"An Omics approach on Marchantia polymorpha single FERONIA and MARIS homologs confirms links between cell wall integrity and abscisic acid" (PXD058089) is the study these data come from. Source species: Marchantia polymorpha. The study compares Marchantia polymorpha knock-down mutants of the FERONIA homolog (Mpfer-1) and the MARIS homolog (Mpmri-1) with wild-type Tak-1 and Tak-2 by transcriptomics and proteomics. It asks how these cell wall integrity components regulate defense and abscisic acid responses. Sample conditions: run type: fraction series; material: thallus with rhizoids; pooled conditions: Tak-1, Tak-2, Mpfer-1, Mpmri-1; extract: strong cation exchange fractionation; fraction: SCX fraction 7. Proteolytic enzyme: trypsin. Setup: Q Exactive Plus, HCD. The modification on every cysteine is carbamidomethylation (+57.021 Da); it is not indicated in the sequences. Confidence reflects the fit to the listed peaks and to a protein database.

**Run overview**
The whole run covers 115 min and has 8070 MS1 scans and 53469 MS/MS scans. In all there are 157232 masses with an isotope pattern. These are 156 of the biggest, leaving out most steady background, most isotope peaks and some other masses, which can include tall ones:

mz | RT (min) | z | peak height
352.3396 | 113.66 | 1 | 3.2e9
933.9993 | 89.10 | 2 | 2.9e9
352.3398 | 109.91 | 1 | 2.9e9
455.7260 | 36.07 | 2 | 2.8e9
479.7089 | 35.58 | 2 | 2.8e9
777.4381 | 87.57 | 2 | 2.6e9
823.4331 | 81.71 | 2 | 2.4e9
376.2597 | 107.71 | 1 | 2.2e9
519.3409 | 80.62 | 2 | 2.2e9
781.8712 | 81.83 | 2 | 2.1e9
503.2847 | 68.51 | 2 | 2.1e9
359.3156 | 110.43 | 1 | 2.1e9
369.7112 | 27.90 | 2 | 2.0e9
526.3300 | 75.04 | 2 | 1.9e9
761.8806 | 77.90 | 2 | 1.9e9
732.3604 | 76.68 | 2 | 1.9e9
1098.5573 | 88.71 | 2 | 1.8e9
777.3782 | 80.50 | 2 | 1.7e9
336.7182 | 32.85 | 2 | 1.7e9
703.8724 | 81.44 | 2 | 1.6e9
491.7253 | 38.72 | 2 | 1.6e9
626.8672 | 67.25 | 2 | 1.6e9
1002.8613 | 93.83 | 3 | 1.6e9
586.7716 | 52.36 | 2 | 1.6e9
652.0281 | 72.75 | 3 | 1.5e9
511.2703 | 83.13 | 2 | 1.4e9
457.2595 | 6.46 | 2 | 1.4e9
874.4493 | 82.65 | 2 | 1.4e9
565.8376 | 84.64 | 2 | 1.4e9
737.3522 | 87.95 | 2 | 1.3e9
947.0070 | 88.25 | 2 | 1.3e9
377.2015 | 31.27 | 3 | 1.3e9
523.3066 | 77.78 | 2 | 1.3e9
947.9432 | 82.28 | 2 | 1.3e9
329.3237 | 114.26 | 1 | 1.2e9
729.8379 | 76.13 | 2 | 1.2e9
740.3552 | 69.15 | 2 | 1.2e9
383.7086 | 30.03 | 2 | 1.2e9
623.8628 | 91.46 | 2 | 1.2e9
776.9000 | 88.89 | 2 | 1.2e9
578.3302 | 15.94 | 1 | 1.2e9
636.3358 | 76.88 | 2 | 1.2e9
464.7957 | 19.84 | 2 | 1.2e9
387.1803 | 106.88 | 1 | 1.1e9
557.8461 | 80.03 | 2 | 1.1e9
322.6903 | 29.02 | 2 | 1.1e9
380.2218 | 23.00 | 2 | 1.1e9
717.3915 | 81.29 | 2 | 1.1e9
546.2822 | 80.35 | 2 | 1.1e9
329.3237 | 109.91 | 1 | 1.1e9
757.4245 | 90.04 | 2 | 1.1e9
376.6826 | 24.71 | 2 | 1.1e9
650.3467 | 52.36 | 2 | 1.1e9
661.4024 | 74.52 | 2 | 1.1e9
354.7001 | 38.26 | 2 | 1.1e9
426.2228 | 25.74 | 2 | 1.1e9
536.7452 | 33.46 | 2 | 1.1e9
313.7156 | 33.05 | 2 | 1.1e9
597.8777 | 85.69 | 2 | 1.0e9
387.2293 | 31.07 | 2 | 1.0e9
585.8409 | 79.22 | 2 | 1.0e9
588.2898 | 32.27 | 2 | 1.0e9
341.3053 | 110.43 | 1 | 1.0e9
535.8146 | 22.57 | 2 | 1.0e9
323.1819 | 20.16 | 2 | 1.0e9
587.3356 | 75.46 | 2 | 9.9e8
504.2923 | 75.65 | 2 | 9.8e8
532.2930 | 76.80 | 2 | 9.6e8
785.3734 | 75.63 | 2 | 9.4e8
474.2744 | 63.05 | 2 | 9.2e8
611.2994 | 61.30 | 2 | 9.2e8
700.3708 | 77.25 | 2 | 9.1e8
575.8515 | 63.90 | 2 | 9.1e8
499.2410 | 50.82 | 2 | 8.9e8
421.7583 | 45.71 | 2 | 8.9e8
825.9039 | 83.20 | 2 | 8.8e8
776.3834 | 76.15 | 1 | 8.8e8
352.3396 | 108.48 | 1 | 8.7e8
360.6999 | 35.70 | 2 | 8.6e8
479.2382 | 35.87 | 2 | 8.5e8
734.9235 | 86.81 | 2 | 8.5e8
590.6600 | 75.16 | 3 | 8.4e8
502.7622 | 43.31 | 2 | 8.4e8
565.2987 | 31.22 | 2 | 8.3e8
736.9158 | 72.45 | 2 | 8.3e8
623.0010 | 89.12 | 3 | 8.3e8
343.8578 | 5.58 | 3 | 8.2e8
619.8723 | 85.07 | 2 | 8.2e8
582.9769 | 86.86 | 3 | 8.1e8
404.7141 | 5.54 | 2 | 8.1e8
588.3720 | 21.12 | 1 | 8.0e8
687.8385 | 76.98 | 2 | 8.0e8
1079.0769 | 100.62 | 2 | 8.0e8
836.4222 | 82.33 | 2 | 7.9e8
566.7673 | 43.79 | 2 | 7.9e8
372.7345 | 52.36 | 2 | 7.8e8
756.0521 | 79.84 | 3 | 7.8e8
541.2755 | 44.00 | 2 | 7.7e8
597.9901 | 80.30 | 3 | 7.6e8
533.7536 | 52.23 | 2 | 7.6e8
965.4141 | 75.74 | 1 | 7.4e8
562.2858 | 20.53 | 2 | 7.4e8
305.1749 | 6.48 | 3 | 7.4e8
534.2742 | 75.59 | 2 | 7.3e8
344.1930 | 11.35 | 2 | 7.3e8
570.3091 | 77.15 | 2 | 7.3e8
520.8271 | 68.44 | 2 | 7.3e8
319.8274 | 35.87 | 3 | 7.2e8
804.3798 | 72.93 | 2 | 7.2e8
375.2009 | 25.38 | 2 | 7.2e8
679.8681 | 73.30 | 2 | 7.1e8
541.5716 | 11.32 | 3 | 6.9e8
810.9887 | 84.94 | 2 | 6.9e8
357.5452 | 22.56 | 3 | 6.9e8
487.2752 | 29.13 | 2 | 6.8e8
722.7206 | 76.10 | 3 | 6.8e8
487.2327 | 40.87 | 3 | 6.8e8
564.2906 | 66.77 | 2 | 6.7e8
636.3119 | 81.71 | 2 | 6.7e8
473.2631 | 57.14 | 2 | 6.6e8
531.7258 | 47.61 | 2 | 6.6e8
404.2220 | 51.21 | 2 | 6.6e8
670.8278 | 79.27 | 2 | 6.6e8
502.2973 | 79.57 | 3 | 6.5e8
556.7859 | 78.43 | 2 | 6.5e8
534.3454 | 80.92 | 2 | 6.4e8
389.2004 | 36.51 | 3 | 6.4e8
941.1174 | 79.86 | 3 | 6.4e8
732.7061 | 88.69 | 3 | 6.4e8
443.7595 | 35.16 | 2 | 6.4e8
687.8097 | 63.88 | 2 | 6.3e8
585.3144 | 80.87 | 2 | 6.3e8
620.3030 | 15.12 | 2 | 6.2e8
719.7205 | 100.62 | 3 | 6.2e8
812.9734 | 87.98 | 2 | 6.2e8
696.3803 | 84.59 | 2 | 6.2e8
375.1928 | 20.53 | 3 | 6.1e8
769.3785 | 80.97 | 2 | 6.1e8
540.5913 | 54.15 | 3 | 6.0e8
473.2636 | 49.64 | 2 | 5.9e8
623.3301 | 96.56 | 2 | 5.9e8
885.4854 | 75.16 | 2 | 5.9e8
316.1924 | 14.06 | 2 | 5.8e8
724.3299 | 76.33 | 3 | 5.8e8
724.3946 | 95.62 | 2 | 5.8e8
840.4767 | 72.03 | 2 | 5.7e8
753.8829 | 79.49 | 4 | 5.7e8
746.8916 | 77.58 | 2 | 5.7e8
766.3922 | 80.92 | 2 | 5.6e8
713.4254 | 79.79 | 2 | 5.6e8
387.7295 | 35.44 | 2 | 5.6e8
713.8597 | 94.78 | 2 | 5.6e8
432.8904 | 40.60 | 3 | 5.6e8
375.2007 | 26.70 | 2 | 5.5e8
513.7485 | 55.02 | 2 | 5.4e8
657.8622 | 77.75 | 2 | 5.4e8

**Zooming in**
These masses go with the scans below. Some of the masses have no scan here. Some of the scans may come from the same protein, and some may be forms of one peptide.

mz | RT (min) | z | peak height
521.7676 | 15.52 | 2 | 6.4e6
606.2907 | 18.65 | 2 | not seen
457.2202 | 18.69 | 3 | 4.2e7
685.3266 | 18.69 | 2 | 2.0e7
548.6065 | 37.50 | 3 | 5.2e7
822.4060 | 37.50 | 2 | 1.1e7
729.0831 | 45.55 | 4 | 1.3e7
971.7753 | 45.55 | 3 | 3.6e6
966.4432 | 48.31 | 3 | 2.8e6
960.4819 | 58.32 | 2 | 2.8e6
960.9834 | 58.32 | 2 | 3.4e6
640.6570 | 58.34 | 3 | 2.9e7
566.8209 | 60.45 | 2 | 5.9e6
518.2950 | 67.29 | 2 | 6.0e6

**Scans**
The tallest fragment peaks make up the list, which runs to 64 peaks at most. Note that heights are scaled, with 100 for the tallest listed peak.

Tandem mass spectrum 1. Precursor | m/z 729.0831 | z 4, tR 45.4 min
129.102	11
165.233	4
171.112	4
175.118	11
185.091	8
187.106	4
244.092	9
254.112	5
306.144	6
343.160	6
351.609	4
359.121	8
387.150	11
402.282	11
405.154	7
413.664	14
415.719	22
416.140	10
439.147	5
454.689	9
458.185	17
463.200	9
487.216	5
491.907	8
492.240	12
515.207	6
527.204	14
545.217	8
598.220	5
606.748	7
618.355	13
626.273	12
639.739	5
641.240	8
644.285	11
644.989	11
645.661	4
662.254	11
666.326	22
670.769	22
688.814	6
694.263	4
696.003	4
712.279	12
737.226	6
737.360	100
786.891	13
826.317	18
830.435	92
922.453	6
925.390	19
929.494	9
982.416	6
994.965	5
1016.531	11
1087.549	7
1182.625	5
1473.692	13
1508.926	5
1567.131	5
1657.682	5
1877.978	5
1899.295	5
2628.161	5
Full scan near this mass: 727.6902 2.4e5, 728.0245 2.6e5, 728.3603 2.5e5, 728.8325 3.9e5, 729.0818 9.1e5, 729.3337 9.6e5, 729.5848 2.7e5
Peak assignments: y1 at 175.118, y3 at 402.282, y5 at 618.355, y7 at 830.435, y7^2 at 415.719, y8 at 929.494, y9 at 1016.531, y10 at 1087.549, y14 at 1473.692, y14^2 at 737.360, y14^3 at 491.907, y15^2 at 786.891, b4 at 527.204, b5 at 641.240, b6 at 712.279, b7 at 826.317, b7^2 at 413.664, b8 at 925.390, b8^2 at 463.200, b9 at 982.416, b12^2 at 670.769, b6-18 at 694.263, b7-17^2 at 405.154, b8-17^2 at 454.689, b12-17^2 at 662.254, PS internal at 185.091, SV internal at 187.106, NE internal at 244.092, NEV internal at 343.160, DNE internal at 359.121, PSSD internal at 387.150, GDNE internal at 416.140, DNEV internal at 458.185, PSSDAS internal at 545.217, y14^3 isotope at 492.240
Match: NM[+15.9949]HQNANVGDNEVPSSDASVPDTDVKR via the M+1 peak (90%); else NMH[+15.9949]QNANVGDNEVPSSDASVPDTDVKR via the M+1 peak (10%)

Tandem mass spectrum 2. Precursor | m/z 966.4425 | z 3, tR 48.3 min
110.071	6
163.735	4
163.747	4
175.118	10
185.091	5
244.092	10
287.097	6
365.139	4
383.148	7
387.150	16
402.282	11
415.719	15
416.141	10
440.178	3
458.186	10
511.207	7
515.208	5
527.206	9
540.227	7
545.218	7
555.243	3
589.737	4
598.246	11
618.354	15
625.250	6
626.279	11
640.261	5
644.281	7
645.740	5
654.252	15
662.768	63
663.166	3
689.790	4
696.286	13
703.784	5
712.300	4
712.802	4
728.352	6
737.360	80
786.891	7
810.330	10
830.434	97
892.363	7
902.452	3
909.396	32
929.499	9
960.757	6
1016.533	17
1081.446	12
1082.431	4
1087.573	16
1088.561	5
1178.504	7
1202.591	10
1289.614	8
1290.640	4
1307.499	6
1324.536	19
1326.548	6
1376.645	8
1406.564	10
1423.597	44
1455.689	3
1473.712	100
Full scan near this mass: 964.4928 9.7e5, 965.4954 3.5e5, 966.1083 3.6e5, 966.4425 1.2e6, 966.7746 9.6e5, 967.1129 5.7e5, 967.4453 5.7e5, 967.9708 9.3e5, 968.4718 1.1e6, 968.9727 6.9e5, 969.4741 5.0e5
Peak assignments: y1 at 175.118, y3 at 402.282, y5 at 618.354, y7 at 830.434, y7^2 at 415.719, y8 at 929.499, y9 at 1016.533, y10 at 1087.573, y11 at 1202.591, y13 at 1376.645, y14 at 1473.712, y14^2 at 737.360, y15^2 at 786.891, b3 at 383.148, b4 at 511.207, b5 at 625.250, b6 at 696.286, b7 at 810.330, b8 at 909.396, b10 at 1081.446, b11^2 at 598.246, b12 at 1324.536, b12^2 at 662.768, b13 at 1423.597, b13^2 at 712.300, y14-18 at 1455.689, y14-18^2 at 728.352, b3-18 at 365.139, b8-17 at 892.363, b11-17^2 at 589.737, b12-17 at 1307.499, b12-17^2 at 654.252, b13-17 at 1406.564, b13-17^2 at 703.784, PS internal at 185.091, NE internal at 244.092, GDN internal at 287.097, PSSD internal at 387.150, GDNE internal at 416.141, DNEV internal at 458.186, PSSDAS internal at 545.218, imm. H at 110.071, b13^2 isotope at 712.802
Match: NMHQNANVGDNEVPSSDASVPDTDVKR via the M+1 peak (99%)

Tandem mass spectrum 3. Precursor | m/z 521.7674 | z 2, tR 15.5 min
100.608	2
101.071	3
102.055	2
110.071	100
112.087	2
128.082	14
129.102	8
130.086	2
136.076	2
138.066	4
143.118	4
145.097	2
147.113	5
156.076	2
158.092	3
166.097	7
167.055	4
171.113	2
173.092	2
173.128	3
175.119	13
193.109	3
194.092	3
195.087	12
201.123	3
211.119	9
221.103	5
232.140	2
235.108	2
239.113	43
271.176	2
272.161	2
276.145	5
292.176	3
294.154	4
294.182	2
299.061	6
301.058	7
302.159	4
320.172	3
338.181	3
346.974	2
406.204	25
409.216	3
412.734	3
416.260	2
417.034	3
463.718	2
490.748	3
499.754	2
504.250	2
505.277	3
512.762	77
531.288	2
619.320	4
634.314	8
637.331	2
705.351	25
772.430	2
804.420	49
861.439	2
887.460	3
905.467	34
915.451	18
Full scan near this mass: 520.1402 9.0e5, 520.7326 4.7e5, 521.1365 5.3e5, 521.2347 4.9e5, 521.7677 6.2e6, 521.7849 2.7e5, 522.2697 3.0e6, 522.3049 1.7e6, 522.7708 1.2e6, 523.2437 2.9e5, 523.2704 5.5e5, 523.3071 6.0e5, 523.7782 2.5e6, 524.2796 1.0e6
Peak assignments: y1 at 175.119, y2 at 232.140, y4 at 406.204, y6 at 634.314, y7 at 705.351, y8 at 804.420, y9 at 905.467, b2 at 239.113, b3 at 338.181, b4 at 409.216, b6 at 637.331, y1-17 at 158.092, y9-18 at 887.460, b2-18 at 221.103, b3-18 at 320.172, b6-18 at 619.320, a2 at 211.119, precursor-18^2 at 512.762, VA-28 internal at 143.118, VA internal at 171.113, TV-28 internal at 173.128, TV internal at 201.123, TVA internal at 272.161, imm. H at 110.071, imm. R-17 at 112.087
Match: HTVALDSSGR (99%)

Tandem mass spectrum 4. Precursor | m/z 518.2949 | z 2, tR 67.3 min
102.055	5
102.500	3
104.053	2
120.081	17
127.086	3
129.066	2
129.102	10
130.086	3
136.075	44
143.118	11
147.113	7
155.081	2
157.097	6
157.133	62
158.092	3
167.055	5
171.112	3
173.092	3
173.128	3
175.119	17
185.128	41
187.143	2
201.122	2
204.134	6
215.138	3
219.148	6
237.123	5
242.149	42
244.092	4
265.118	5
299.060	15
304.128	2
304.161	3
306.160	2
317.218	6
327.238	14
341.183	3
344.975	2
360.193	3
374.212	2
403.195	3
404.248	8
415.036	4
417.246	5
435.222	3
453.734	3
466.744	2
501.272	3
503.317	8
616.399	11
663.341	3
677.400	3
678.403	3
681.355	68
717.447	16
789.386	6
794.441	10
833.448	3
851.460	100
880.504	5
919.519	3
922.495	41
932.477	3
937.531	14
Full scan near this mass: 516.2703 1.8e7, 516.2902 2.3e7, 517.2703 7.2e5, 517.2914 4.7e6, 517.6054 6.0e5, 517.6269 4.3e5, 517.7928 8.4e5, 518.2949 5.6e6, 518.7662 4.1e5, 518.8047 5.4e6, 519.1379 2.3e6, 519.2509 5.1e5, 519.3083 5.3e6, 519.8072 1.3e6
Peak assignments: y1 at 175.119, y2 at 304.161, y3 at 417.246, y5 at 681.355, y5^2 at 341.183, y6 at 794.441, y7 at 851.460, y8 at 922.495, b2 at 185.128, b3 at 242.149, y1-17 at 158.092, y5-18 at 663.341, y7-18 at 833.448, a2 at 157.133, AG internal at 129.066, GL-28 internal at 143.118, GL internal at 171.112, TL-28 internal at 187.143, TL internal at 215.138, YT-28 internal at 237.123, YT internal at 265.118, GLYT internal at 435.222, imm. E at 102.055, imm. Y at 136.075
Match: LAGLYTLER (99%)

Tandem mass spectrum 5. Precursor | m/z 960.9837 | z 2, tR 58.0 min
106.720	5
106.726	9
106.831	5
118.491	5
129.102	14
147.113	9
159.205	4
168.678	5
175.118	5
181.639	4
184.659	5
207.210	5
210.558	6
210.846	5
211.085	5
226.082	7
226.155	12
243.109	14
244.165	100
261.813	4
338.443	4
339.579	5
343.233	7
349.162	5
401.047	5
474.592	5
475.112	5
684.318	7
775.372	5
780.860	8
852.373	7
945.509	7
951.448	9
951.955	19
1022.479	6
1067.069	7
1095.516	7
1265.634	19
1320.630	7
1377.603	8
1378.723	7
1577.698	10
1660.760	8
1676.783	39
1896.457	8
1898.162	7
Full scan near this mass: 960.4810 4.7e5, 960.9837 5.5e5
Peak assignments: y1 at 147.113, y2 at 244.165, y3 at 343.233, y12 at 1265.634, y13 at 1378.723, b2 at 243.109, b13 at 1377.603, b16 at 1676.783, y1-18 at 129.102, y2-18 at 226.155, b2-17 at 226.082, b15-17^2 at 780.860, precursor-17^2 at 951.955
Match: NQNGQLGLGHNEDSLVPK via the M+1 peak (90%)

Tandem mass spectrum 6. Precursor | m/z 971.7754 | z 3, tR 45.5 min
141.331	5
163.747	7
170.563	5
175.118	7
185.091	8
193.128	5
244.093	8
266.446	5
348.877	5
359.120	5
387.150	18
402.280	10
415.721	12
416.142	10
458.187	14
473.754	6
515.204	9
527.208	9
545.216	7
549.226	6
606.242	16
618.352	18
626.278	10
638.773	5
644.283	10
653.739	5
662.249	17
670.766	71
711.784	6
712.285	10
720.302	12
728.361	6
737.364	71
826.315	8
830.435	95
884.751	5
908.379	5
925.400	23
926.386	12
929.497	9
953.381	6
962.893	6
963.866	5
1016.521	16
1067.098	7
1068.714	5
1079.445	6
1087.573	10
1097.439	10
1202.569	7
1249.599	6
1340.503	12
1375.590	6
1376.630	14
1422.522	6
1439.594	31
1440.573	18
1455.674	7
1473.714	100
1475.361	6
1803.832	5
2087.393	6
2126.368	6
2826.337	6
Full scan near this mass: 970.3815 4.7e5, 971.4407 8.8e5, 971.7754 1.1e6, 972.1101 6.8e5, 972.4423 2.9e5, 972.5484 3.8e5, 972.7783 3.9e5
Peak assignments: y1 at 175.118, y3 at 402.280, y5 at 618.352, y7 at 830.435, y7^2 at 415.721, y8 at 929.497, y9 at 1016.521, y10 at 1087.573, y14 at 1473.714, y14^2 at 737.364, b4 at 527.208, b6 at 712.285, b7 at 826.315, b8 at 925.400, b10 at 1097.439, b10^2 at 549.226, b11^2 at 606.242, b12 at 1340.503, b12^2 at 670.766, b13 at 1439.594, b13^2 at 720.302, y3-17^2 at 193.128, y14-18^2 at 728.361, b8-17 at 908.379, b10-18 at 1079.445, b12-17^2 at 662.249, b13-64 at 1375.590, b13-17^2 at 711.784, PS internal at 185.091, NE internal at 244.093, DNE internal at 359.120, PSSD internal at 387.150, GDNE internal at 416.142, DNEV internal at 458.187, PSSDAS internal at 545.216
Match: NM[+15.9949]HQNANVGDNEVPSSDASVPDTDVKR via the M+1 peak (95%); else NMH[+15.9949]QNANVGDNEVPSSDASVPDTDVKR via the M+1 peak (5%)

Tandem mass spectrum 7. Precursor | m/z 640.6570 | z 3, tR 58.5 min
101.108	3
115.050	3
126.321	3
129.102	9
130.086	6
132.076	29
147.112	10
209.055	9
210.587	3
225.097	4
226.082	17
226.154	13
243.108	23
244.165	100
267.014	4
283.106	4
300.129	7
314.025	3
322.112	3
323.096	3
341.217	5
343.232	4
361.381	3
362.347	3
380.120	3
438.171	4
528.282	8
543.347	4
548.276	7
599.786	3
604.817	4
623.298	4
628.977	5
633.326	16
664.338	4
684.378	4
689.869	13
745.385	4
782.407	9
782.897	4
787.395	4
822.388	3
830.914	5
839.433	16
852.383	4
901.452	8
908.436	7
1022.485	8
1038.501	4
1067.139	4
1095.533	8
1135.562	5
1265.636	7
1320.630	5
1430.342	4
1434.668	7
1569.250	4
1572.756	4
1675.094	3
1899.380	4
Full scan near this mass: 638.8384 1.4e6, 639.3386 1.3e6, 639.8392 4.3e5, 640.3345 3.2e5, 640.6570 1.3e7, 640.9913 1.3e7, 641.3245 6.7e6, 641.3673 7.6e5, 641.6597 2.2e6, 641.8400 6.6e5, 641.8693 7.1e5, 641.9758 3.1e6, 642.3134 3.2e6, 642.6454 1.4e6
Peak assignments: y1 at 147.112, y2 at 244.165, y3 at 343.232, y5 at 543.347, y8 at 901.452, y9 at 1038.501, y10 at 1095.533, y10^2 at 548.276, y11^2 at 604.817, y12 at 1265.636, y12^2 at 633.326, y13^2 at 689.869, y15^2 at 782.407, y16^2 at 839.433, b2 at 243.108, y1-18 at 129.102, y1-17 at 130.086, y2-18 at 226.154, y14-17^2 at 745.385, y16-17^2 at 830.914, b2-18 at 225.097, b2-17 at 226.082, QNG internal at 300.129, LGLG internal at 341.217, GHNE internal at 438.171, imm. K at 101.108
Match: NQNGQLGLGHNEDSLVPK (99%)

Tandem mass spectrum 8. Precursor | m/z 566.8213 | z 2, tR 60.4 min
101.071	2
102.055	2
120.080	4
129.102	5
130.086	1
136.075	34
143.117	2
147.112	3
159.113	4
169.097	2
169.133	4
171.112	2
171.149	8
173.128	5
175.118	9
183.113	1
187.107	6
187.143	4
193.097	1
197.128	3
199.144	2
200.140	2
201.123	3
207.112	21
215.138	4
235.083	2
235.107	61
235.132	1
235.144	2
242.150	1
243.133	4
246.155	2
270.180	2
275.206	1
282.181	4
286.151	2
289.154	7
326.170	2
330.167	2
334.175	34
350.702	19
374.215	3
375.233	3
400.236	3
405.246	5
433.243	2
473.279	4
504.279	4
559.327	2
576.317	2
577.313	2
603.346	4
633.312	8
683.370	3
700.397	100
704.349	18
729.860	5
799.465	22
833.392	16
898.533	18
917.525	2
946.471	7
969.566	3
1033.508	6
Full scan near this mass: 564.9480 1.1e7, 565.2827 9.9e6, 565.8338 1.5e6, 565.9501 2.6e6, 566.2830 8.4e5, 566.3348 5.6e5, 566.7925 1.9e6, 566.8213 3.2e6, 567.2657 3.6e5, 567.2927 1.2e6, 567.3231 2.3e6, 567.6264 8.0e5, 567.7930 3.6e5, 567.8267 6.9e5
Peak assignments: y1 at 175.118, y3 at 375.233, y4 at 504.279, y5 at 603.346, y6 at 700.397, y6^2 at 350.702, y7 at 799.465, y7^2 at 400.236, y8 at 898.533, y9 at 969.566, b2 at 235.107, b3 at 334.175, b4 at 433.243, y6-17 at 683.370, a2 at 207.112, a4 at 405.246, AV-28 internal at 143.117, VP-28 internal at 169.133, AV internal at 171.112, VV-28 internal at 171.149, TV-28 internal at 173.128, TV-18 internal at 183.113, VP internal at 197.128, VV internal at 199.144, TV internal at 201.123, AVV internal at 270.180, PVE internal at 326.170, VET internal at 330.167, imm. E at 102.055, imm. Y at 136.075
Match: YAVVPVETVR (99%)
Another precursor seems to contribute: VSLEACVQAR [z=2] - b2 at 187.107, y2 at 246.155, y3 at 374.215, y4 at 473.279, y5 at 633.312, y6 at 704.349, y7 at 833.392, y8 at 946.471, y9 at 1033.508

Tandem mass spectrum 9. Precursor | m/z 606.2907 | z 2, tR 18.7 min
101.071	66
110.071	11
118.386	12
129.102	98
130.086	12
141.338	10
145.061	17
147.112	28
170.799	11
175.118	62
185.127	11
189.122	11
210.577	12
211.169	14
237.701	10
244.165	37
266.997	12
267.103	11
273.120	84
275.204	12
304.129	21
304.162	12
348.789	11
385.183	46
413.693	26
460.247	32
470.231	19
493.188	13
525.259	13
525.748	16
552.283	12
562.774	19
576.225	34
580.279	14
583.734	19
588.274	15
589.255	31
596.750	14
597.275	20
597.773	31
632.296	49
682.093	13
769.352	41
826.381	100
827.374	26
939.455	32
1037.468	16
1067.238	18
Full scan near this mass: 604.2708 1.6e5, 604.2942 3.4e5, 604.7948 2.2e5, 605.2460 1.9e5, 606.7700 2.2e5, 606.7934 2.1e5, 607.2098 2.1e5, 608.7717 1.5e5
Peak assignments: y1 at 175.118, y4 at 460.247, y6 at 632.296, y7 at 769.352, y7^2 at 385.183, y8 at 826.381, y8^2 at 413.693, y9 at 939.455, y9^2 at 470.231, y11^2 at 562.774, b2 at 145.061, b3 at 273.120, b6 at 580.279, b11 at 1037.468, y10-18^2 at 525.259, y10-17^2 at 525.748, precursor-18^2 at 597.275, precursor-17^2 at 597.773, imm. Q at 101.071, imm. H at 110.071
Match: SGQLGHGDAVDR (99%)

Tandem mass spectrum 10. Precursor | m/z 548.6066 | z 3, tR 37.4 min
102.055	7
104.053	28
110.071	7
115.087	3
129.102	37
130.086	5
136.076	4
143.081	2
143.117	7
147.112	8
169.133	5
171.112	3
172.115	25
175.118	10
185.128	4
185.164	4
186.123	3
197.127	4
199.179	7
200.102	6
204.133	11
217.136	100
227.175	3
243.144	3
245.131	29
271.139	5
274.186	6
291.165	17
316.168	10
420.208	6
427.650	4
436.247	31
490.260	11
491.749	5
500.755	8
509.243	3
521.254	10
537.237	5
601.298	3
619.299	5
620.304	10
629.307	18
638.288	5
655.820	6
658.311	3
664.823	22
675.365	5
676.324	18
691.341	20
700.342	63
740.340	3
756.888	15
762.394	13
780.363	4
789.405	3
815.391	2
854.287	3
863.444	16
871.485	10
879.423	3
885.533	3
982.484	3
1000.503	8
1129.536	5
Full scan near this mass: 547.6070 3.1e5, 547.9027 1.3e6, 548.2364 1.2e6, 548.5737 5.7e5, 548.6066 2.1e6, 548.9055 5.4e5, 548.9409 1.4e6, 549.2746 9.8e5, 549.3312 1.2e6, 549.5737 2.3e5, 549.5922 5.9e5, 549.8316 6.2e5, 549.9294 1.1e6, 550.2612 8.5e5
Peak assignments: y1 at 147.112, y2 at 204.133, y3 at 291.165, y4 at 420.208, y5 at 521.254, y8 at 762.394, y9 at 863.444, y10 at 1000.503, y10^2 at 500.755, y11 at 1129.536, y13^2 at 629.307, y14^2 at 664.823, y15^2 at 700.342, y16^2 at 756.888, b2 at 245.131, b3 at 316.168, y1-18 at 129.102, y1-17 at 130.086, y2-18 at 186.123, y10-18 at 982.484, y10-18^2 at 491.749, y13-18^2 at 620.304, y14-18^2 at 655.820, y15-18^2 at 691.341, b16-18^2 at 740.340, a2 at 217.136, AA-28 internal at 115.087, AA internal at 143.081, AV-28 internal at 143.117, AV internal at 171.112, LA internal at 185.128, AAG internal at 200.102, AAGA internal at 271.139, imm. E at 102.055, imm. M at 104.053, imm. H at 110.071
Match: MLAAGAEHTAAVTESGK (99%)

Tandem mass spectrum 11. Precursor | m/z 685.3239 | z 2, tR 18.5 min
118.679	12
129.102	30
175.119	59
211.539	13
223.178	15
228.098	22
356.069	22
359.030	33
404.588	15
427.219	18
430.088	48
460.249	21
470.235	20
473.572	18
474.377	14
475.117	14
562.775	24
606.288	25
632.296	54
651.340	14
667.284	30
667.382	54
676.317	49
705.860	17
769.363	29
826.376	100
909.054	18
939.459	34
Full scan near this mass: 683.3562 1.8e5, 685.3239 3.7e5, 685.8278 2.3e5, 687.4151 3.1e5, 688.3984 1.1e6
Against scan 9, the neutral mass is about 158.07 Da heavier. The peaks in common include that scan's y1, y4, y6, y8, y9, y9^2 and y11^2.
Peak assignments: y1 at 175.119, y4 at 460.249, y6 at 632.296, y8 at 826.376, y9 at 939.459, y9^2 at 470.235, y11^2 at 562.775, y12^2 at 606.288, b3-18 at 228.098, precursor-18^2 at 676.317
Match: GTSGQLGHGDAVDR (99%)

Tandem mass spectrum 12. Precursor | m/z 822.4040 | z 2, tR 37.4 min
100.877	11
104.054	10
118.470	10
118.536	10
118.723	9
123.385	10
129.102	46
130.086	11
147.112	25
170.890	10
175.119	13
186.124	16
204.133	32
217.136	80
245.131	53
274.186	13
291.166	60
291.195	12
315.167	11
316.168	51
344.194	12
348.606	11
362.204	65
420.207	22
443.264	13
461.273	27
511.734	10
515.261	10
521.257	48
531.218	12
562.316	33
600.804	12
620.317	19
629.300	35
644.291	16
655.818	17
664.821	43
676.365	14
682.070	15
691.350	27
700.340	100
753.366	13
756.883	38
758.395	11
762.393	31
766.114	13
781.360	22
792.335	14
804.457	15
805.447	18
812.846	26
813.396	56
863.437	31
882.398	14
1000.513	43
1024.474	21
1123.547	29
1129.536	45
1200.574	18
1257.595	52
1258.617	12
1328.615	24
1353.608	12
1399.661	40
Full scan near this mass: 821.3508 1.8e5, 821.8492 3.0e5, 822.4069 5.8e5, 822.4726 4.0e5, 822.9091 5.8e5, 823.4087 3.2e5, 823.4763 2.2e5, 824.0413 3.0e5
Same neutral mass as scan 10, in a different charge state and at about the same time. Shared peaks include scan 10's y8, y9, y10, y11, y13^2, y14^2, y15^2 and y16^2.
Peak assignments: y1 at 147.112, y2 at 204.133, y3 at 291.166, y4 at 420.207, y5 at 521.257, y6 at 620.317, y7 at 691.350, y8 at 762.393, y9 at 863.437, y10 at 1000.513, y11 at 1129.536, y12 at 1200.574, y12^2 at 600.804, y13 at 1257.595, y13^2 at 629.300, y14 at 1328.615, y14^2 at 664.821, y15 at 1399.661, y15^2 at 700.340, y16^2 at 756.883, b2 at 245.131, b3 at 316.168, b6 at 515.261, b7 at 644.291, b8 at 781.360, b9 at 882.398, b11 at 1024.474, b12 at 1123.547, y1-18 at 129.102, y1-17 at 130.086, y2-18 at 186.124, y14-18^2 at 655.818, a2 at 217.136, a8 at 753.366, precursor-18^2 at 813.396, imm. M at 104.054
Match: MLAAGAEHTAAVTESGK (99%)

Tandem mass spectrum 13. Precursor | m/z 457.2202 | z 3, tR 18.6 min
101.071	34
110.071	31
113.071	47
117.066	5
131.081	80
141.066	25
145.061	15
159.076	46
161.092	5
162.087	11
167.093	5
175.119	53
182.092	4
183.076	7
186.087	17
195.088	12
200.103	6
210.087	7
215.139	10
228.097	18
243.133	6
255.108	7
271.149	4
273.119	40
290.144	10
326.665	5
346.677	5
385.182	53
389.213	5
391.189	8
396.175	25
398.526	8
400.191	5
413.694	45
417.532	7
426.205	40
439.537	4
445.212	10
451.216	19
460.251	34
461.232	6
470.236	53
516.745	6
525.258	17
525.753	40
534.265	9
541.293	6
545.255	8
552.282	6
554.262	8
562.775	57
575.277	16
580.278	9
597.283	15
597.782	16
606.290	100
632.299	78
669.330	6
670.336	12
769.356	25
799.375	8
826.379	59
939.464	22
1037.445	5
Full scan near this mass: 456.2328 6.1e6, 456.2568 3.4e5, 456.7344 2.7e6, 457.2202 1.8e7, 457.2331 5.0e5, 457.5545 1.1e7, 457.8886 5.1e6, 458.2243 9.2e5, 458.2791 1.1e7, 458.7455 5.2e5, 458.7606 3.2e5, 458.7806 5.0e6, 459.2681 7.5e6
Same neutral mass as scan 11, at another charge and at about the same time. Recurring here: scan 11's y1, y4, y6, y8, y9, y9^2, y11^2 and y12^2.
Peak assignments: y1 at 175.119, y2 at 290.144, y3 at 389.213, y4 at 460.251, y5 at 575.277, y6 at 632.299, y7 at 769.356, y7^2 at 385.182, y8 at 826.379, y8^2 at 413.694, y9 at 939.464, y9^2 at 470.236, y10^2 at 534.265, y11^2 at 562.775, y12^2 at 606.290, b2 at 159.076, y2-17 at 273.119, y9-18^2 at 461.232, y10-18^2 at 525.258, y10-17^2 at 525.753, y11-17^2 at 554.262, y12-18^2 at 597.283, y12-17^2 at 597.782, b2-18 at 141.066, b3-18 at 228.097, a2 at 131.081, precursor-18^3 at 451.216, SG-28 internal at 117.066, SG internal at 145.061, GH-28 internal at 167.093, GQ internal at 186.087, GH internal at 195.088, imm. Q at 101.071, imm. H at 110.071
Match: GTSGQLGHGDAVDR (99%)

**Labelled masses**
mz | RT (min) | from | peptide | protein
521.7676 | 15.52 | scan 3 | HTVALDSSGR | RCC1-like domain-containing protein (A0A2R6XCI8)
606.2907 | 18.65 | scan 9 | SGQLGHGDAVDR | RCC1-like domain-containing protein (A0A2R6XCI8)
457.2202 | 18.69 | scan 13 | GTSGQLGHGDAVDR | RCC1-like domain-containing protein (A0A2R6XCI8)
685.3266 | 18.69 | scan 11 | GTSGQLGHGDAVDR | RCC1-like domain-containing protein (A0A2R6XCI8)
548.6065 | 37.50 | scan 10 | MLAAGAEHTAAVTESGK | RCC1-like domain-containing protein (A0A2R6XCI8)
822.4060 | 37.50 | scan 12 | MLAAGAEHTAAVTESGK | RCC1-like domain-containing protein (A0A2R6XCI8)
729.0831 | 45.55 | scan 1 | NM[+15.9949]HQNANVGDNEVPSSDASVPDTDVKR via the M+1 peak (site uncertain) | RCC1-like domain-containing protein (A0A2R6XCI8)
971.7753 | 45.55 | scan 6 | NM[+15.9949]HQNANVGDNEVPSSDASVPDTDVKR via the M+1 peak (site uncertain) | RCC1-like domain-containing protein (A0A2R6XCI8)
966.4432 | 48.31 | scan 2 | NMHQNANVGDNEVPSSDASVPDTDVKR via the M+1 peak | RCC1-like domain-containing protein (A0A2R6XCI8)
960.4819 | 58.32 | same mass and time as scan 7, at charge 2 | NQNGQLGLGHNEDSLVPK | RCC1-like domain-containing protein (A0A2R6XCI8)
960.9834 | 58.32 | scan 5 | NQNGQLGLGHNEDSLVPK via the M+1 peak | RCC1-like domain-containing protein (A0A2R6XCI8)
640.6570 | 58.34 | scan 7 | NQNGQLGLGHNEDSLVPK | RCC1-like domain-containing protein (A0A2R6XCI8)
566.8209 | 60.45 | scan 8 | YAVVPVETVR | RCC1-like domain-containing protein (A0A2R6XCI8)
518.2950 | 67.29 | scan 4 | LAGLYTLER | NAD-dependent epimerase/dehydratase domain-containing protein (A0AAF6BCB1)

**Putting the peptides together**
- Scans 1, 2, 3, 5, 6, 7, 8, 9, 10, 11, 12 and 13: 7 peptides of RCC1-like domain-containing protein (MARPO_0023s0125, A0A2R6XCI8). These scans cover residues 146-163, 175-191, 286-295, 354-367, 406-415 and 420-446 of its 451 residues.